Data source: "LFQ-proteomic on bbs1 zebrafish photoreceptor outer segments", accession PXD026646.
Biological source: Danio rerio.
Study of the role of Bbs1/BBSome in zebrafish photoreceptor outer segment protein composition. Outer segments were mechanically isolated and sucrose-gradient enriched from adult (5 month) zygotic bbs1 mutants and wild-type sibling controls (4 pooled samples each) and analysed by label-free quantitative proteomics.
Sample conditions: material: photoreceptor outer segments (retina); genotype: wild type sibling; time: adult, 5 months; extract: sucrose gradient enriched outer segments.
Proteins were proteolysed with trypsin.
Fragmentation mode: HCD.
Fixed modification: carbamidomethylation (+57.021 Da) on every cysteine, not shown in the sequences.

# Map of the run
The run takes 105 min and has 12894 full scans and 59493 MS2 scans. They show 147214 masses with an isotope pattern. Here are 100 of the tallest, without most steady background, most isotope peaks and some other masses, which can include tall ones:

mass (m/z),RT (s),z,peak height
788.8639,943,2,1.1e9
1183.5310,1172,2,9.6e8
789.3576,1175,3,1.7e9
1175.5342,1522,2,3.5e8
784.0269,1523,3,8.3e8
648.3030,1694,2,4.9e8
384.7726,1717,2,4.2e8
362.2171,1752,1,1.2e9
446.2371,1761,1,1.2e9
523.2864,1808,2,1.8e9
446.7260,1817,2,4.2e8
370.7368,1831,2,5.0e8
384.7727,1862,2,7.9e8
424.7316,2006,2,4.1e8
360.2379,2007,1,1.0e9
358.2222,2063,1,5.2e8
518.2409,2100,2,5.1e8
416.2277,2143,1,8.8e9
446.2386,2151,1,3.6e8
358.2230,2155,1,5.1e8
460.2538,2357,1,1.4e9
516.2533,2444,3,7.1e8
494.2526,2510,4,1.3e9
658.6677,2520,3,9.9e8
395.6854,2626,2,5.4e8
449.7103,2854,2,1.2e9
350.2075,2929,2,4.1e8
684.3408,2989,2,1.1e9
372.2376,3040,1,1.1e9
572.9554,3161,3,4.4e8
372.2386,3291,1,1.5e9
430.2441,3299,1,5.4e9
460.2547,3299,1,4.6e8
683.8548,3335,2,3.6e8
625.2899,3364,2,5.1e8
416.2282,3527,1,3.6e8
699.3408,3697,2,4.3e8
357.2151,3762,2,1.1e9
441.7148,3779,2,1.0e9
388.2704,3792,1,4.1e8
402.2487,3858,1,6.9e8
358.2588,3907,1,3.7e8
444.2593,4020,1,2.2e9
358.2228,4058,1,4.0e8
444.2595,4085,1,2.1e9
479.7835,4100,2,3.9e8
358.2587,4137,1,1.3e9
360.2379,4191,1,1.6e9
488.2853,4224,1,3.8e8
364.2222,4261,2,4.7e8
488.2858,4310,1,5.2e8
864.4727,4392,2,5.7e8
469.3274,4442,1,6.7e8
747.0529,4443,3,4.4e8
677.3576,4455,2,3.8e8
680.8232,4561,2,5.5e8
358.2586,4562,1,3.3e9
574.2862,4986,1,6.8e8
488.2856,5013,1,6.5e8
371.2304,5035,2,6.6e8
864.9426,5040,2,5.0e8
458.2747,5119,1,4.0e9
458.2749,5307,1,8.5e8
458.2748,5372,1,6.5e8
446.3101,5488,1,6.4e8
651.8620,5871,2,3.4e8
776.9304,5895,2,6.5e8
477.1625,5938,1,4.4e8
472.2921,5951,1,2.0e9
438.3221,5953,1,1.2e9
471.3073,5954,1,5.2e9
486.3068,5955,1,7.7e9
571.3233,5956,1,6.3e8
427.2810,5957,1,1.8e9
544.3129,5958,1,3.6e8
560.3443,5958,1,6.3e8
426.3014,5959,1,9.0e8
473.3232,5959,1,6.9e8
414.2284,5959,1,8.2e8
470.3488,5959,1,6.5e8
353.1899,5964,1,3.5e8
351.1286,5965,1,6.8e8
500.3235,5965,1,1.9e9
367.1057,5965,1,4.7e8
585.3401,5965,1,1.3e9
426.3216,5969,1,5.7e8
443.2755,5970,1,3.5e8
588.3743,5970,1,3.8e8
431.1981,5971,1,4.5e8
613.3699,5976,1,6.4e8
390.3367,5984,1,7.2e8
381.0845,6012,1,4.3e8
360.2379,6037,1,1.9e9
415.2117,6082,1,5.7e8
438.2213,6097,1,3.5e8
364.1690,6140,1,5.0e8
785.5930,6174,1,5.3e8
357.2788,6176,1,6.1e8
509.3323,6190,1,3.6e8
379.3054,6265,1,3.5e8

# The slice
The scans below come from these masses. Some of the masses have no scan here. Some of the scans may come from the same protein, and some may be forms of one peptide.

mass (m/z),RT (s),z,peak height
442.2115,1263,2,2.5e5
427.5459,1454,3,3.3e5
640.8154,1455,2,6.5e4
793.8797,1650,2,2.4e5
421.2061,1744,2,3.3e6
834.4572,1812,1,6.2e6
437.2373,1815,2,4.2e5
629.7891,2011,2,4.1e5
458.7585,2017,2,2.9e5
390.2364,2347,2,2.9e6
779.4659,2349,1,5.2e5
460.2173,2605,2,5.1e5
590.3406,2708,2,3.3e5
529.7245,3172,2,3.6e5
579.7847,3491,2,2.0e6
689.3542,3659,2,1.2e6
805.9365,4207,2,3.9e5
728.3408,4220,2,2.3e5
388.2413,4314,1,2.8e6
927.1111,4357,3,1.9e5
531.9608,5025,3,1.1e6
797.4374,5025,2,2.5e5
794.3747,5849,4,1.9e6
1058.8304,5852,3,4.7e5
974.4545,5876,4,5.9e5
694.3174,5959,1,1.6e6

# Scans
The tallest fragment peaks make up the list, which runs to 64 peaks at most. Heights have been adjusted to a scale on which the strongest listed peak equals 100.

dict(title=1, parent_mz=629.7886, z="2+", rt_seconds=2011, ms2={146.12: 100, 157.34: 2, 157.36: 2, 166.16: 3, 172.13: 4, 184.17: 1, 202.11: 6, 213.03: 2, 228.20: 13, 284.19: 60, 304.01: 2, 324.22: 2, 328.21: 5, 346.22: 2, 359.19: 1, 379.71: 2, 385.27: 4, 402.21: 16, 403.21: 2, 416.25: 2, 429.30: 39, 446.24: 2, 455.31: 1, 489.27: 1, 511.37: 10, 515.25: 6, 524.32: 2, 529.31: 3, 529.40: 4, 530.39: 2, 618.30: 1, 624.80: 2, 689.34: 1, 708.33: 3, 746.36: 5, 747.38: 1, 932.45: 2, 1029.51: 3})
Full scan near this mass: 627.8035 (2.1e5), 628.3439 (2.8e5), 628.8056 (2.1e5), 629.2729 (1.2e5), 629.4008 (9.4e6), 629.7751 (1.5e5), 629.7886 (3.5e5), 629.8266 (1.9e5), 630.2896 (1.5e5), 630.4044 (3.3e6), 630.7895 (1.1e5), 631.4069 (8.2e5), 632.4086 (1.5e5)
Top candidate: NDPWGASAESPK, 0.90
From: Uncharacterized protein isoform X1 (epn1b, A0AC58HZ89)
Ions assigned:
- 515.25: y10++
- 618.30: y6
- 689.34: y7
- 746.36: y8
- 932.45: y9
- 1029.51: y10

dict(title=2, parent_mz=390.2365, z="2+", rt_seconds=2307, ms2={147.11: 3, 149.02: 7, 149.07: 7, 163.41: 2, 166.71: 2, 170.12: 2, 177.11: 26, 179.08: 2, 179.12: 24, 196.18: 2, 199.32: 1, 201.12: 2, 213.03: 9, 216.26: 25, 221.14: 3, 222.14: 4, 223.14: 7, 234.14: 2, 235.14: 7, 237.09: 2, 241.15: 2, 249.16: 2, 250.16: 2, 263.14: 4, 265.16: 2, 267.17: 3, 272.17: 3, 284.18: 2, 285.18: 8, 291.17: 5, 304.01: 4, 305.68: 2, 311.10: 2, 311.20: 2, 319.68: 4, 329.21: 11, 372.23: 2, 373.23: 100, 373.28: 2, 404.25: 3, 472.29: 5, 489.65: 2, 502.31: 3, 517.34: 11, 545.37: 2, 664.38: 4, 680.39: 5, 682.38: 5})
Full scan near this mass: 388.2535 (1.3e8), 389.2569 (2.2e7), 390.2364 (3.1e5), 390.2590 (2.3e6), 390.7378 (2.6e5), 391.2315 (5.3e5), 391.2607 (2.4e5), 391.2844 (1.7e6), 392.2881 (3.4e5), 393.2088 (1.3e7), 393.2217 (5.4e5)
Top candidate: VYLIGSK, 0.85
From: Glycerol-3-phosphate phosphatase (pgp, F1QGU0)
Ions assigned:
- 147.11: y1
- 234.14: y2
- 235.14: a2
- 250.16: y5-H2O++
- 263.14: b2
- 291.17: y3
- 404.25: y4
- 517.34: y5
- 680.39: y6

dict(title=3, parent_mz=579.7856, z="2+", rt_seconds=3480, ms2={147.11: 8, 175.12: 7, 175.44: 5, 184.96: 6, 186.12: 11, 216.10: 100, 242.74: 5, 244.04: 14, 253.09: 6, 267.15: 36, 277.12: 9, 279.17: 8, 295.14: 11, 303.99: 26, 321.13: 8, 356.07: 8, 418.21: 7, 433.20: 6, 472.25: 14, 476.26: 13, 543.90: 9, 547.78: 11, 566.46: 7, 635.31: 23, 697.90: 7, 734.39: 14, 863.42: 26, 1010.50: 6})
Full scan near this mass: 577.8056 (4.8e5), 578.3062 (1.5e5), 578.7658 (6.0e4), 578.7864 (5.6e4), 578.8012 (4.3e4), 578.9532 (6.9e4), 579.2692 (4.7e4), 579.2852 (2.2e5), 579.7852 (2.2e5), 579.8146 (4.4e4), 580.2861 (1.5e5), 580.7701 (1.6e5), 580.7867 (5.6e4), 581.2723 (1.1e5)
Top candidate: FFEVYGNGPK as its M+1 isotope, 0.99
From: Small ribosomal subunit protein mS23 (mrps23, E9QDB6)
Ions assigned:
- 147.11: y1
- 267.15: a2
- 295.14: b2
- 472.25: y5
- 635.31: y6
- 734.39: y7
- 863.42: y8
- 1010.50: y9

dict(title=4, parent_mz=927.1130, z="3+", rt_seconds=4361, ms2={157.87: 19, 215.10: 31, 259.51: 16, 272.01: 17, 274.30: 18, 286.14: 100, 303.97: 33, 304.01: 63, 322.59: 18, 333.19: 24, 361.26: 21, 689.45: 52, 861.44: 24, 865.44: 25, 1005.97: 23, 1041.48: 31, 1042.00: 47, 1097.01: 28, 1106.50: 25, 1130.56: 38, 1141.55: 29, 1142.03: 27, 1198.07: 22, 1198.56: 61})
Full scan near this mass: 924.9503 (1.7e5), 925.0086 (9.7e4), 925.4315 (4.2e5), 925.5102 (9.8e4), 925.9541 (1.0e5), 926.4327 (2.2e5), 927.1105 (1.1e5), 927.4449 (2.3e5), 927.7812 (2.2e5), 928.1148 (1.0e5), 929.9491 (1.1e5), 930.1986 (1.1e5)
Top candidate: VDAVNAQADELIESGHPENASVAEWK, 0.90
From: Spectrin beta chain (sptbn2, A0AB32TRJ9)
Ions assigned:
- 215.10: b2
- 286.14: b3
- 333.19: y2
- 1005.97: y18++
- 1041.48: y19++
- 1097.01: y20-NH3++
- 1130.56: y10
- 1198.07: y22++
- 1198.56: y22++ 13C

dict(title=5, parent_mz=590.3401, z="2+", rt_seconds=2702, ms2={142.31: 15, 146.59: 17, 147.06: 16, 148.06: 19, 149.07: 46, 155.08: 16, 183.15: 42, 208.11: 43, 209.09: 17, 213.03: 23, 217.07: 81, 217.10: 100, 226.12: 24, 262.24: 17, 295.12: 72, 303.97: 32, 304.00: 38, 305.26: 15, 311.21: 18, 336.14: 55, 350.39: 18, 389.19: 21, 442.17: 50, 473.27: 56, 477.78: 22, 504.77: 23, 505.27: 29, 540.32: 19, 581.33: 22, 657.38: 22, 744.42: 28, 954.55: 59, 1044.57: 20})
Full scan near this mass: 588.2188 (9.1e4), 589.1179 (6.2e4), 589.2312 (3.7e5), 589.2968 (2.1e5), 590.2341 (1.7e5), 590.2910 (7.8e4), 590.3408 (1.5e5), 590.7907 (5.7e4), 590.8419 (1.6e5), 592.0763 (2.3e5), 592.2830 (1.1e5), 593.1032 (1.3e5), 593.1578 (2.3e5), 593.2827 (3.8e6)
Top candidate: QPPLSAIPTQK, 0.90
From: Uncharacterized protein isoform X1 (epn1b, A0AC58HZ89)
Ions assigned:
- 208.11: b2-H2O
- 209.09: b2-NH3
- 226.12: b2
- 473.27: y4
- 477.78: y9++
- 505.27: b5-H2O
- 581.33: precursor-H2O++
- 657.38: y6
- 744.42: y7
- 954.55: y9

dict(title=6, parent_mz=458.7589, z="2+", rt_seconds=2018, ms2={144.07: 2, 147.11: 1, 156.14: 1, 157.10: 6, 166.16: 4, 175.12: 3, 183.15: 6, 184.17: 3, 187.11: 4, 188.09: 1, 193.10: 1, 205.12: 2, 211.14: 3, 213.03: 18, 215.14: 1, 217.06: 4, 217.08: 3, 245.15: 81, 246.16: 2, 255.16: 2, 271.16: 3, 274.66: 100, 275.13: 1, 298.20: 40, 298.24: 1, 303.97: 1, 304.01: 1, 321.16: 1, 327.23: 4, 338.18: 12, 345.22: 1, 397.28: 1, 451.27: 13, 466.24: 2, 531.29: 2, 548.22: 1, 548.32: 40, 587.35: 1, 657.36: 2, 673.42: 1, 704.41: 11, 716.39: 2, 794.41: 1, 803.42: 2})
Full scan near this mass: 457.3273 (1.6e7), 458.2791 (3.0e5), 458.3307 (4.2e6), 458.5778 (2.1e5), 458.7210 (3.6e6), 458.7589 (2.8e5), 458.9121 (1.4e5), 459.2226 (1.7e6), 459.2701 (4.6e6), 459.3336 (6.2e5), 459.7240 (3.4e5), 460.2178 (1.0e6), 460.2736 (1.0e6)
Top candidate: LSEEIVAR, 0.90
From: Small membrane A-kinase anchor protein (P0C8S0)
Ions assigned:
- 175.12: y1
- 246.16: y2
- 345.22: y3
- 587.35: y5
- 716.39: y6
- 803.42: y7

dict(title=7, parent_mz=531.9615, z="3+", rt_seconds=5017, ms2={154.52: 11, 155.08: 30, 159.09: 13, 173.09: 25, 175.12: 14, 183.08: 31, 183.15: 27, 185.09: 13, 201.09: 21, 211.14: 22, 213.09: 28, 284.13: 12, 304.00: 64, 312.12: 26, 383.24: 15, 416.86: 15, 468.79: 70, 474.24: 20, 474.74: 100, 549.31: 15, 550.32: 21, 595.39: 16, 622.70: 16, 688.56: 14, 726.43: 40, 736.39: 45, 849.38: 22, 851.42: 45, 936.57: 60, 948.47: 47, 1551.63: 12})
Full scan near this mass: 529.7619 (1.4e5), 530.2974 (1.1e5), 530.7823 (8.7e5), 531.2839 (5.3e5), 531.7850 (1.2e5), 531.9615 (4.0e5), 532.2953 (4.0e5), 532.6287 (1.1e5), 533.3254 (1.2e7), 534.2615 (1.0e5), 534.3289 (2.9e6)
Top candidate: EAEASGLPLMVIVHK, 0.90
From: Thioredoxin domain-containing protein 12 (txndc12, Q503D8)
Ions assigned:
- 173.09: a2
- 183.08: b2-H2O
- 201.09: b2
- 312.12: b3-H2O
- 383.24: y3
- 468.79: y8++
- 595.39: y5
- 726.43: y6
- 936.57: y8

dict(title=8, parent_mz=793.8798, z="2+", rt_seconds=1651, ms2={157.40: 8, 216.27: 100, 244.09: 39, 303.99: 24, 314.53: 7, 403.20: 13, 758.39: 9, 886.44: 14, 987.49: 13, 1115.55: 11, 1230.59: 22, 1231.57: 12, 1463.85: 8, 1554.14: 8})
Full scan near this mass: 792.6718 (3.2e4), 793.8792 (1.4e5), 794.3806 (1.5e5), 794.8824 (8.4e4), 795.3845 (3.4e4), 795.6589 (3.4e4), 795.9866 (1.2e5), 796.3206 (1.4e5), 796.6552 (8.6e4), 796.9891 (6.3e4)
Top candidate: DQIDQTQNQLNNR, 0.99
From: Spectrin beta chain (sptbn2, A0AB32TRJ9)
Ions assigned:
- 244.09: b2
- 403.20: y3
- 758.39: y6
- 886.44: y7
- 987.49: y8
- 1115.55: y9
- 1230.59: y10

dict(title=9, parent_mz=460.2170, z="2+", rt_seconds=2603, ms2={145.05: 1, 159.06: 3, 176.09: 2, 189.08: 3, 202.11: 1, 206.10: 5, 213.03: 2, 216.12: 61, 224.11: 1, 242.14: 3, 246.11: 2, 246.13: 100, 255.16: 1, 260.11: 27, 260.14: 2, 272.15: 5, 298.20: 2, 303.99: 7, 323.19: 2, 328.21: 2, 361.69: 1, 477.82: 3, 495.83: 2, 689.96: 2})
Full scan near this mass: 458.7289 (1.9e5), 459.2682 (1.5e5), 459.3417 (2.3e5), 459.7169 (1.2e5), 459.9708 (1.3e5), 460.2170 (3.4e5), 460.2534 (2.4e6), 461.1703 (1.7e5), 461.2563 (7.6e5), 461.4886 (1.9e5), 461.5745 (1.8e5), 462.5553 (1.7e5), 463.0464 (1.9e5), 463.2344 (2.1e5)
Top candidate: no peptide assigned

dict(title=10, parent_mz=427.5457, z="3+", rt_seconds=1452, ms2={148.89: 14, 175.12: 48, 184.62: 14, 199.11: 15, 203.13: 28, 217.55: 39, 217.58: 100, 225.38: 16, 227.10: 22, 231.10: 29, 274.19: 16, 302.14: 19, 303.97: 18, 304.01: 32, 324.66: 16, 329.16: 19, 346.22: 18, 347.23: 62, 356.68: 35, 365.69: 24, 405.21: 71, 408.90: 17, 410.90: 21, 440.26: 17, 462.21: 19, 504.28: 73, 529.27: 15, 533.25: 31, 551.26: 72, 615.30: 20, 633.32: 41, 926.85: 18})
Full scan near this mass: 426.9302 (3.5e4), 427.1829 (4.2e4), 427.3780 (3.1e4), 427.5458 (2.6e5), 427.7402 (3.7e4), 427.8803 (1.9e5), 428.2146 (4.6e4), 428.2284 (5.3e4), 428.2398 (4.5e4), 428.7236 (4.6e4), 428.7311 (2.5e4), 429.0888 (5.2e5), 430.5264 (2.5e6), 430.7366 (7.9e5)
Top candidate: EGHVGAPEVTER, 0.90
From: Spectrin beta chain (sptbn2, A0AB32TRJ9)
Ions assigned:
- 175.12: y1
- 199.11: internal PE-CO
- 227.10: internal PE
- 231.10: internal TE
- 324.66: b7++
- 356.68: y6-H2O++
- 365.69: y6++
- 405.21: y3
- 462.21: b5-H2O
- 504.28: y4
- 533.25: b6-H2O
- 551.26: b6
- 615.30: y5-H2O
- 633.32: y5

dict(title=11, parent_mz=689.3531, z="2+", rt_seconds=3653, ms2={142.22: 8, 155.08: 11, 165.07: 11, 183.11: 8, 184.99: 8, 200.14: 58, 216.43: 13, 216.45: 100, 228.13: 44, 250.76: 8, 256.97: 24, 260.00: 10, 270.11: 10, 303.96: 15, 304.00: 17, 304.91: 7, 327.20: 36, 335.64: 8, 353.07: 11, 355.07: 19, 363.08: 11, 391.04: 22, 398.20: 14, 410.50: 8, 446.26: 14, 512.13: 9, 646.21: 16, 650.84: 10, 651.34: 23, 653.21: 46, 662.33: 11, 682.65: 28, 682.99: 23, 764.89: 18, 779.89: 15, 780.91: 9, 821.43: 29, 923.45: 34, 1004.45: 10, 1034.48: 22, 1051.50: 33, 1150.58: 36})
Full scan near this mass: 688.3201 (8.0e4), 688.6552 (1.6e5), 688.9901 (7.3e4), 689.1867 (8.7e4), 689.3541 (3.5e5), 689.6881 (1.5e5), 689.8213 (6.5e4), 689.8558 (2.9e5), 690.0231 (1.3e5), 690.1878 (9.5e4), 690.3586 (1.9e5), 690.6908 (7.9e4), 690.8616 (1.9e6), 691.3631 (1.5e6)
Top candidate: NLVQNFSEAEVK, 0.90
From: Uncharacterized protein isoform X1 (epn1b, A0AC58HZ89)
Ions assigned:
- 200.14: a2
- 228.13: b2
- 327.20: b3
- 446.26: y4
- 662.33: y6
- 923.45: y8
- 1034.48: y9-NH3
- 1051.50: y9
- 1150.58: y10

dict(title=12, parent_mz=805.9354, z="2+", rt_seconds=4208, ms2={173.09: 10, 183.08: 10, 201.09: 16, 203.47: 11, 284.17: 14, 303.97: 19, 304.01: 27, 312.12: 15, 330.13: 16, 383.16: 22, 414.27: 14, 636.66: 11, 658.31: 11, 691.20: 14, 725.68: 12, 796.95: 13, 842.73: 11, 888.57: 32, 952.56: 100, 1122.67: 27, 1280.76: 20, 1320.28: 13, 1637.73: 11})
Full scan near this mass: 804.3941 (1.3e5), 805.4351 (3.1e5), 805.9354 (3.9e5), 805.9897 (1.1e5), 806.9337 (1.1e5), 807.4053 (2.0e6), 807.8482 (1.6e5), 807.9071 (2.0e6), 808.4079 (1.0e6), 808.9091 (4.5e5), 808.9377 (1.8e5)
Top candidate: EAEASGLPLM[Oxidation]VIVHK as its M+1 isotope, 0.90
From: Thioredoxin domain-containing protein 12 (txndc12, Q503D8)
Ions assigned:
- 173.09: a2
- 183.08: b2-H2O
- 201.09: b2
- 284.17: y2
- 312.12: b3-H2O
- 330.13: b3
- 383.16: b4-H2O
- 658.31: b7
- 888.57: y8-CH4SO
- 952.56: y8
- 1122.67: y10

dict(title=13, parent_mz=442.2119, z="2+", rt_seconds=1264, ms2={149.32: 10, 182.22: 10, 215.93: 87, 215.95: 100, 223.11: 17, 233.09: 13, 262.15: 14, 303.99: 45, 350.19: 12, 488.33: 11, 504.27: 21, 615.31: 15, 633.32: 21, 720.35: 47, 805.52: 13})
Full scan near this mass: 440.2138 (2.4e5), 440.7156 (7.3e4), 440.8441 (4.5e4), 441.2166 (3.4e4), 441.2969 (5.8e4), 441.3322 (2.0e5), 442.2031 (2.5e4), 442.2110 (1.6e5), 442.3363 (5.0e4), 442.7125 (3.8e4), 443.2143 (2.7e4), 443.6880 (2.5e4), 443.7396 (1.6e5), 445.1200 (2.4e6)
Top candidate: YSELESR, 0.99
From: Small ribosomal subunit protein mS23 (mrps23, E9QDB6)
Ions assigned:
- 223.11: a2
- 233.09: b2-H2O
- 262.15: y2
- 504.27: y4
- 615.31: y5-H2O
- 633.32: y5
- 720.35: y6

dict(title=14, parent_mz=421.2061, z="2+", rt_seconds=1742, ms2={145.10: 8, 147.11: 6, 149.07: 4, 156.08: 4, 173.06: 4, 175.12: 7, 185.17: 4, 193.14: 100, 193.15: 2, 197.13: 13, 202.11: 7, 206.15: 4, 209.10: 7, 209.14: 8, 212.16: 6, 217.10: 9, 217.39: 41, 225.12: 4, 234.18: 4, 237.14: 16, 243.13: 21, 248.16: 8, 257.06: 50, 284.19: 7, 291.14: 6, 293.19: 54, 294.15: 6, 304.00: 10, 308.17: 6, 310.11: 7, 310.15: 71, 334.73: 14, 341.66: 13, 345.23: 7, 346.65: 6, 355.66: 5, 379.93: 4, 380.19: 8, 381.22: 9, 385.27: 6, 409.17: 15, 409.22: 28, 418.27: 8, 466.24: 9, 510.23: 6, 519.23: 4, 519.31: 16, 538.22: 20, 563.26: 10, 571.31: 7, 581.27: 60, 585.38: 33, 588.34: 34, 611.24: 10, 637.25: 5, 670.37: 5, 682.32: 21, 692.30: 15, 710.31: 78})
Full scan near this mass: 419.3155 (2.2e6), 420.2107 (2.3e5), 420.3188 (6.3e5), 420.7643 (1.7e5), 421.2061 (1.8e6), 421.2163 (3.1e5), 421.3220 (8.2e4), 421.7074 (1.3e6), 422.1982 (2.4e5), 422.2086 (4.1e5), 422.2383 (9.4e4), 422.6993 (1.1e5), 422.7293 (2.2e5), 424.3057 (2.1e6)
Top candidate: TAHVGDEL, 0.50
From: Thioredoxin domain-containing protein 12 (txndc12, Q503D8), if the peptide is right
Ions assigned:
- 145.10: a2
- 243.13: y2-H2O
- 291.14: b6++
- 308.17: internal AHV
- 310.15: b3
- 346.65: b7-H2O++
- 355.66: b7++
- 381.22: a4
- 409.22: b4
- 466.24: b5
- 563.26: b6-H2O
- 581.27: b6
- 682.32: a7
- 692.30: b7-H2O
- 710.31: b7

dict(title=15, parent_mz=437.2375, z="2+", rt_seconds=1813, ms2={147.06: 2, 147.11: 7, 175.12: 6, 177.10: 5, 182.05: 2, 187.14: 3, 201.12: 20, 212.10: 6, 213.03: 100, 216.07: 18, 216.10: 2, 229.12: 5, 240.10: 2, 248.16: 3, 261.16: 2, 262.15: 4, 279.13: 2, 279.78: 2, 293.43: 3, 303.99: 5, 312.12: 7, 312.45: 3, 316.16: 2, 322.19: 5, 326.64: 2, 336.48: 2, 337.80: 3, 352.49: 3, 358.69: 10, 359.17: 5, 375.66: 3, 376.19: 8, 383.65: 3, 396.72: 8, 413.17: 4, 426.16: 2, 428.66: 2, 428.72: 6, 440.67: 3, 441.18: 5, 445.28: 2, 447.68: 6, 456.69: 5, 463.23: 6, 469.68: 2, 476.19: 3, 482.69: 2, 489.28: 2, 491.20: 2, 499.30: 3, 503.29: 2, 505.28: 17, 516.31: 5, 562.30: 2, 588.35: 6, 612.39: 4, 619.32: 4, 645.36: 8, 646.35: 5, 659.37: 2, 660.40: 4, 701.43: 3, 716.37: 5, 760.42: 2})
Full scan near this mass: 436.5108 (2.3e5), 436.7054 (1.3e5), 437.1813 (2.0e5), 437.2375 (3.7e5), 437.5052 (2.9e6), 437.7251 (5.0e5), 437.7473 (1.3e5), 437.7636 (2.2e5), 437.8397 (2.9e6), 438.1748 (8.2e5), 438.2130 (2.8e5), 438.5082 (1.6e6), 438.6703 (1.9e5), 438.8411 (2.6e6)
Top candidate: DLEAIQGK, 0.55
From: Spectrin beta chain (sptbn2, A0AB32TRJ9), if the peptide is right
Ions assigned:
- 147.11: y1
- 201.12: a2
- 229.12: b2
- 428.72: precursor-NH3++
- 445.28: y4
- 516.31: y5
- 645.36: y6

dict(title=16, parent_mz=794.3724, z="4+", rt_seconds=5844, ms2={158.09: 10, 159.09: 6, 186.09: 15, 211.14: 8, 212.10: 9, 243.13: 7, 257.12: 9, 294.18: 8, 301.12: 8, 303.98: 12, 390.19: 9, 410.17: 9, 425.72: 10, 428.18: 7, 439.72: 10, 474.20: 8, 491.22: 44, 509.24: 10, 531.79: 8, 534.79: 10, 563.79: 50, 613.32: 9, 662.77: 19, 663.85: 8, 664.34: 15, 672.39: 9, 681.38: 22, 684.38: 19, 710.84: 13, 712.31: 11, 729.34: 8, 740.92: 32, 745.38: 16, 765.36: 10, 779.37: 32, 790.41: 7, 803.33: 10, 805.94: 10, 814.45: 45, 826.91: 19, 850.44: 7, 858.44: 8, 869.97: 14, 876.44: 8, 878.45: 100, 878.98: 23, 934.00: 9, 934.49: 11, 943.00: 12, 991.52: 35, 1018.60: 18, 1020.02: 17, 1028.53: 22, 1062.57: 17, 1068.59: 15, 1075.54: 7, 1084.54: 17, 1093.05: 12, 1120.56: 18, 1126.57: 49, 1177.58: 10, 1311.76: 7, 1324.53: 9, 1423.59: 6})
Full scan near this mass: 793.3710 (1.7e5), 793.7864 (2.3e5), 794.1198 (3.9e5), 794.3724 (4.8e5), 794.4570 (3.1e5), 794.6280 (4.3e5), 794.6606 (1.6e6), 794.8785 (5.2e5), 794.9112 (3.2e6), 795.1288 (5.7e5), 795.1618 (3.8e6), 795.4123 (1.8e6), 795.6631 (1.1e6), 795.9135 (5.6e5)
Top candidate: NAAWQHEGWDEVVYYTVPLIQHM[Oxidation]ESR, 0.90
From: Protein NipSnap homolog 2 (nipsnap2, Q9PU58)
Ions assigned:
- 158.09: a2
- 159.09: imm W
- 186.09: b2
- 257.12: b3
- 410.17: internal YYT-H2O
- 428.18: internal YYT
- 531.79: y9-CH4SO++
- 563.79: y9++
- 613.32: y10++
- 662.77: b11++
- 663.85: y11++
- 712.31: b12++
- 745.38: y12++
- 826.91: y13++
- 876.44: y14++
- 1062.57: y9-CH4SO
- 1126.57: y9
- 1324.53: b11
- 1423.59: b12

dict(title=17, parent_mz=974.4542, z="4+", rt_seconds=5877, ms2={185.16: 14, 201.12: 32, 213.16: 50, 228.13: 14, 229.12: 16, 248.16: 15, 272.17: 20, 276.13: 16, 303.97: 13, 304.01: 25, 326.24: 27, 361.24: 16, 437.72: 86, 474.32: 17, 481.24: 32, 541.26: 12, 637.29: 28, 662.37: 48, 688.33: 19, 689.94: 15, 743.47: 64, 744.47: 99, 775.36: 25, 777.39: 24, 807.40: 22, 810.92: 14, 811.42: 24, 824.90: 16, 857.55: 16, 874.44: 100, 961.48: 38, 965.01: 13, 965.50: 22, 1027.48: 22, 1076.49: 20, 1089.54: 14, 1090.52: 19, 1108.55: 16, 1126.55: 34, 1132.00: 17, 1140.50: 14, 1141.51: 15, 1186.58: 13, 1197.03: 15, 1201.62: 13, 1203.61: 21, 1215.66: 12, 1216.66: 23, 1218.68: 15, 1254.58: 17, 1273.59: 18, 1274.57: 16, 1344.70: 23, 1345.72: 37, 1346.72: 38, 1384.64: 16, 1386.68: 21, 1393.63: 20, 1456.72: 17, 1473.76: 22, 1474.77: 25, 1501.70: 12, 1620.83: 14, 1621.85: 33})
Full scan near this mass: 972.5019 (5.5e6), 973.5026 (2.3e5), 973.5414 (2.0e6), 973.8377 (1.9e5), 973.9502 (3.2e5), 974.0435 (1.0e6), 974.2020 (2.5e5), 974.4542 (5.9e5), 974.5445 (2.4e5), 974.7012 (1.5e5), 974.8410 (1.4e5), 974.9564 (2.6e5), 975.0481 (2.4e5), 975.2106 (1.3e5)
Top candidate: DISELAHNFVM[Oxidation]INLEDEEEPKDEAFSPDGGYIPR as its M+2 isotope, 0.75; alternatively DISELAHNFVM[Oxidation]IN[Deamidated]LEDEEEPKDEAFSPDGGYIPR as its M+1 isotope, 0.15
From: Thioredoxin domain-containing protein 12 (txndc12, Q503D8)
Ions assigned (first sequence):
- 201.12: a2
- 228.13: internal IN
- 229.12: b2
- 272.17: y2
- 437.72: y8++
- 481.24: y9++
- 541.26: internal PKDEA
- 637.29: b11++
- 662.37: y6
- 688.33: internal PKDEAF
- 777.39: y7
- 807.40: b14++
- 824.90: y15++
- 874.44: y8
- 961.48: y9
- 1027.48: b9
- 1090.52: y10-H2O
- 1108.55: y10
- 1126.55: b10
- 1132.00: y20-NH3++
- 1140.50: y20++
- 1273.59: b11
- 1386.68: b12

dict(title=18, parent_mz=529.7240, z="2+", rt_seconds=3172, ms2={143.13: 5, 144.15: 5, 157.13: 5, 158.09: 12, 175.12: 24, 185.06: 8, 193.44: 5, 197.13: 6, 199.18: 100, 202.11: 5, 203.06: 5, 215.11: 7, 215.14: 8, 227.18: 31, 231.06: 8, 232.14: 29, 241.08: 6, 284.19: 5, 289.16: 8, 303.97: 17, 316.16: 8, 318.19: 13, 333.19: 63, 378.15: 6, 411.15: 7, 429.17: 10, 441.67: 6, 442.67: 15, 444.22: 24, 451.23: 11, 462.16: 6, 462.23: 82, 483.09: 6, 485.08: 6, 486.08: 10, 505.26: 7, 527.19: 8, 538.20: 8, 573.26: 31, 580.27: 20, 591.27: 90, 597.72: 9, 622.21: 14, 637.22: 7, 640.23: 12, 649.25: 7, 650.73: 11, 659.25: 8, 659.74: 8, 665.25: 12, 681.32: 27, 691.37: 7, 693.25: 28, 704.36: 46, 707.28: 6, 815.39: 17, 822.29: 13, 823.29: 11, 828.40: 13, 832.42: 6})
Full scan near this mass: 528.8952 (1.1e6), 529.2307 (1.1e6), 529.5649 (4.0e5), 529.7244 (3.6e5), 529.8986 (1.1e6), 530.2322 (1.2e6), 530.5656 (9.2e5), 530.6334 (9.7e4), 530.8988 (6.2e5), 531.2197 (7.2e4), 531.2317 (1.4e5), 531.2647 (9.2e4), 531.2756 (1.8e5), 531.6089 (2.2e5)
Top candidate: DDFTEFER, 0.90
From: Eukaryotic translation initiation factor 3 subunit J-A (eif3ja, Q7SXU0)
Ions assigned:
- 158.09: y1-NH3
- 175.12: y1
- 203.06: a2
- 231.06: b2
- 451.23: y3
- 580.27: y4
- 681.32: y5
- 828.40: y6

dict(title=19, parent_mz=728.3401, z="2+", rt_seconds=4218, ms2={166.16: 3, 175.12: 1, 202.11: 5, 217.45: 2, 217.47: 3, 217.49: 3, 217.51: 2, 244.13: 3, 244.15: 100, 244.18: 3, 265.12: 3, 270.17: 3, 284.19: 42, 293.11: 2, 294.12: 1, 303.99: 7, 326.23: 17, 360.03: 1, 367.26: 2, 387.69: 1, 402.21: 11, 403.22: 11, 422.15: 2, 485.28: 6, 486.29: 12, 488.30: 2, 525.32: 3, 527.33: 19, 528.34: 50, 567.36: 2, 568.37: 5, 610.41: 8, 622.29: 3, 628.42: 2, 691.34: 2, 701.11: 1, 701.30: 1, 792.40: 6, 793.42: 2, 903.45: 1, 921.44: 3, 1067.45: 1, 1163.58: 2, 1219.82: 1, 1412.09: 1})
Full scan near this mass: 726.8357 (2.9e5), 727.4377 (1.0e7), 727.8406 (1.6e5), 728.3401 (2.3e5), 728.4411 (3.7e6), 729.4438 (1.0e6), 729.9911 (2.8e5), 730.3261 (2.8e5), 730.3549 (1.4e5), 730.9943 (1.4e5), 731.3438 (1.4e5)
Top candidate: YEELEGLSSSWR, 0.90
From: Spectrin beta chain (sptbn2, A0AB32TRJ9)
Ions assigned:
- 175.12: y1
- 265.12: a2
- 293.11: b2
- 387.69: y7-H2O++
- 422.15: b3
- 622.29: y5
- 792.40: y7
- 921.44: y8
- 1163.58: y10

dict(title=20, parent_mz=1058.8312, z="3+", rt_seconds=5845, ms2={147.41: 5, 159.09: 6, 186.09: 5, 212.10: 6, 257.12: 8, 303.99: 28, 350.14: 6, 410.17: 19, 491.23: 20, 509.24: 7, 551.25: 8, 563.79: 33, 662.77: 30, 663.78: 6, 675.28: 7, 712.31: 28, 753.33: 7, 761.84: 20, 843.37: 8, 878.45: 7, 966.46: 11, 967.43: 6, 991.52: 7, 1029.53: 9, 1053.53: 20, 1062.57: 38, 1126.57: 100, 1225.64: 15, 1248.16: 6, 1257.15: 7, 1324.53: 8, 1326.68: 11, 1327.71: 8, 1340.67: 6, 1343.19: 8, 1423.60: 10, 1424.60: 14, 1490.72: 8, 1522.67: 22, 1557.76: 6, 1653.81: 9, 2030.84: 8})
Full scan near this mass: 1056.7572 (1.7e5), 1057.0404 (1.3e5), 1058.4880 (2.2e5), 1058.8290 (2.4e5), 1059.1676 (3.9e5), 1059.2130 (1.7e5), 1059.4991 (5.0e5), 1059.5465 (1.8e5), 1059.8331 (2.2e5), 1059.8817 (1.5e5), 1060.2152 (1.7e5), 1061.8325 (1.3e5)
Same neutral mass as scan 16, in a different charge state and at about the same time. Shared peaks include that scan's b2, b3, b11, b11++, b12, b12++, y9 and y9++.
Top candidate: NAAWQHEGWDEVVYYTVPLIQHM[Oxidation]ESR, 0.90
From: Protein NipSnap homolog 2 (nipsnap2, Q9PU58)
Ions assigned:
- 159.09: imm W
- 186.09: b2
- 257.12: b3
- 563.79: y9++
- 662.77: b11++
- 675.28: y5
- 712.31: b12++
- 753.33: b13-NH3++
- 761.84: b13++
- 843.37: b14++
- 1062.57: y9-CH4SO
- 1126.57: y9
- 1225.64: y10
- 1324.53: b11
- 1326.68: y11
- 1423.60: b12
- 1424.60: b12 13C
- 1522.67: b13

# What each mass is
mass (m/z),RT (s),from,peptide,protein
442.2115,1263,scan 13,YSELESR,mrps23
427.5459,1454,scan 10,EGHVGAPEVTER,sptbn2
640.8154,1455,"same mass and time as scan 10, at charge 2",EGHVGAPEVTER,sptbn2
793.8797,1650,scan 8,DQIDQTQNQLNNR,sptbn2
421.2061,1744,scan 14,TAHVGDEL (only a guess),"txndc12, if the peptide is right"
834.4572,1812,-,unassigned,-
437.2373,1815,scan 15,DLEAIQGK (uncertain),"sptbn2, if the peptide is right"
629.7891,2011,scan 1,NDPWGASAESPK,epn1b
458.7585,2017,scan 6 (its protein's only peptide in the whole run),LSEEIVAR,Small membrane A-kinase anchor protein (P0C8S0) (rests on one peptide)
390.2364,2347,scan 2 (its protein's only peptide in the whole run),VYLIGSK,pgp (rests on one peptide)
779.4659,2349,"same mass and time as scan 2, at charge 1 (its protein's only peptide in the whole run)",VYLIGSK,pgp (rests on one peptide)
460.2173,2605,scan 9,unassigned,-
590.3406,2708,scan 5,QPPLSAIPTQK,epn1b
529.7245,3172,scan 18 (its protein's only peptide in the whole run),DDFTEFER,eif3ja (rests on one peptide)
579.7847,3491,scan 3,FFEVYGNGPK as its M+1 isotope,mrps23
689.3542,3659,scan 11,NLVQNFSEAEVK,epn1b
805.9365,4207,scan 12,EAEASGLPLM[Oxidation]VIVHK as its M+1 isotope,txndc12
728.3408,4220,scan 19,YEELEGLSSSWR,sptbn2
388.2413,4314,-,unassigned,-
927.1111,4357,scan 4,VDAVNAQADELIESGHPENASVAEWK,sptbn2
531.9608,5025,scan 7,EAEASGLPLMVIVHK,txndc12
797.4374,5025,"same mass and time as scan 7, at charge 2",EAEASGLPLMVIVHK,txndc12
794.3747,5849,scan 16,NAAWQHEGWDEVVYYTVPLIQHM[Oxidation]ESR,nipsnap2
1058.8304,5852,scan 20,NAAWQHEGWDEVVYYTVPLIQHM[Oxidation]ESR,nipsnap2
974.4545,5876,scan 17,DISELAHNFVM[Oxidation]INLEDEEEPKDEAFSPDGGYIPR as its M+2 isotope (uncertain),txndc12
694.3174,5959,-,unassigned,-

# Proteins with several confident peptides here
- Scans 1, 5 and 11: 3 peptides of Uncharacterized protein isoform X1 (epn1b, A0AC58HZ89). These scans cover residues 12-23, 341-352 and 488-498 of its 639 residues.
- Scans 3 and 13: 2 peptides of Small ribosomal subunit protein mS23 (mrps23, E9QDB6). These scans cover residues 76-85 and 105-111 of its 188 residues.
- Scans 4, 8, 10 and 19: 4 peptides of Spectrin beta chain (sptbn2, A0AB32TRJ9). These scans cover residues 710-721, 834-845, 927-939 and 1762-1787 of its 2398 residues. Scan 15 may belong here too.
- Scans 7, 12 and 17: 2 peptides of Thioredoxin domain-containing protein 12 (txndc12, Q503D8). These scans cover residues 49-63 and 81-114 of its 172 residues. Scan 14 may belong here too.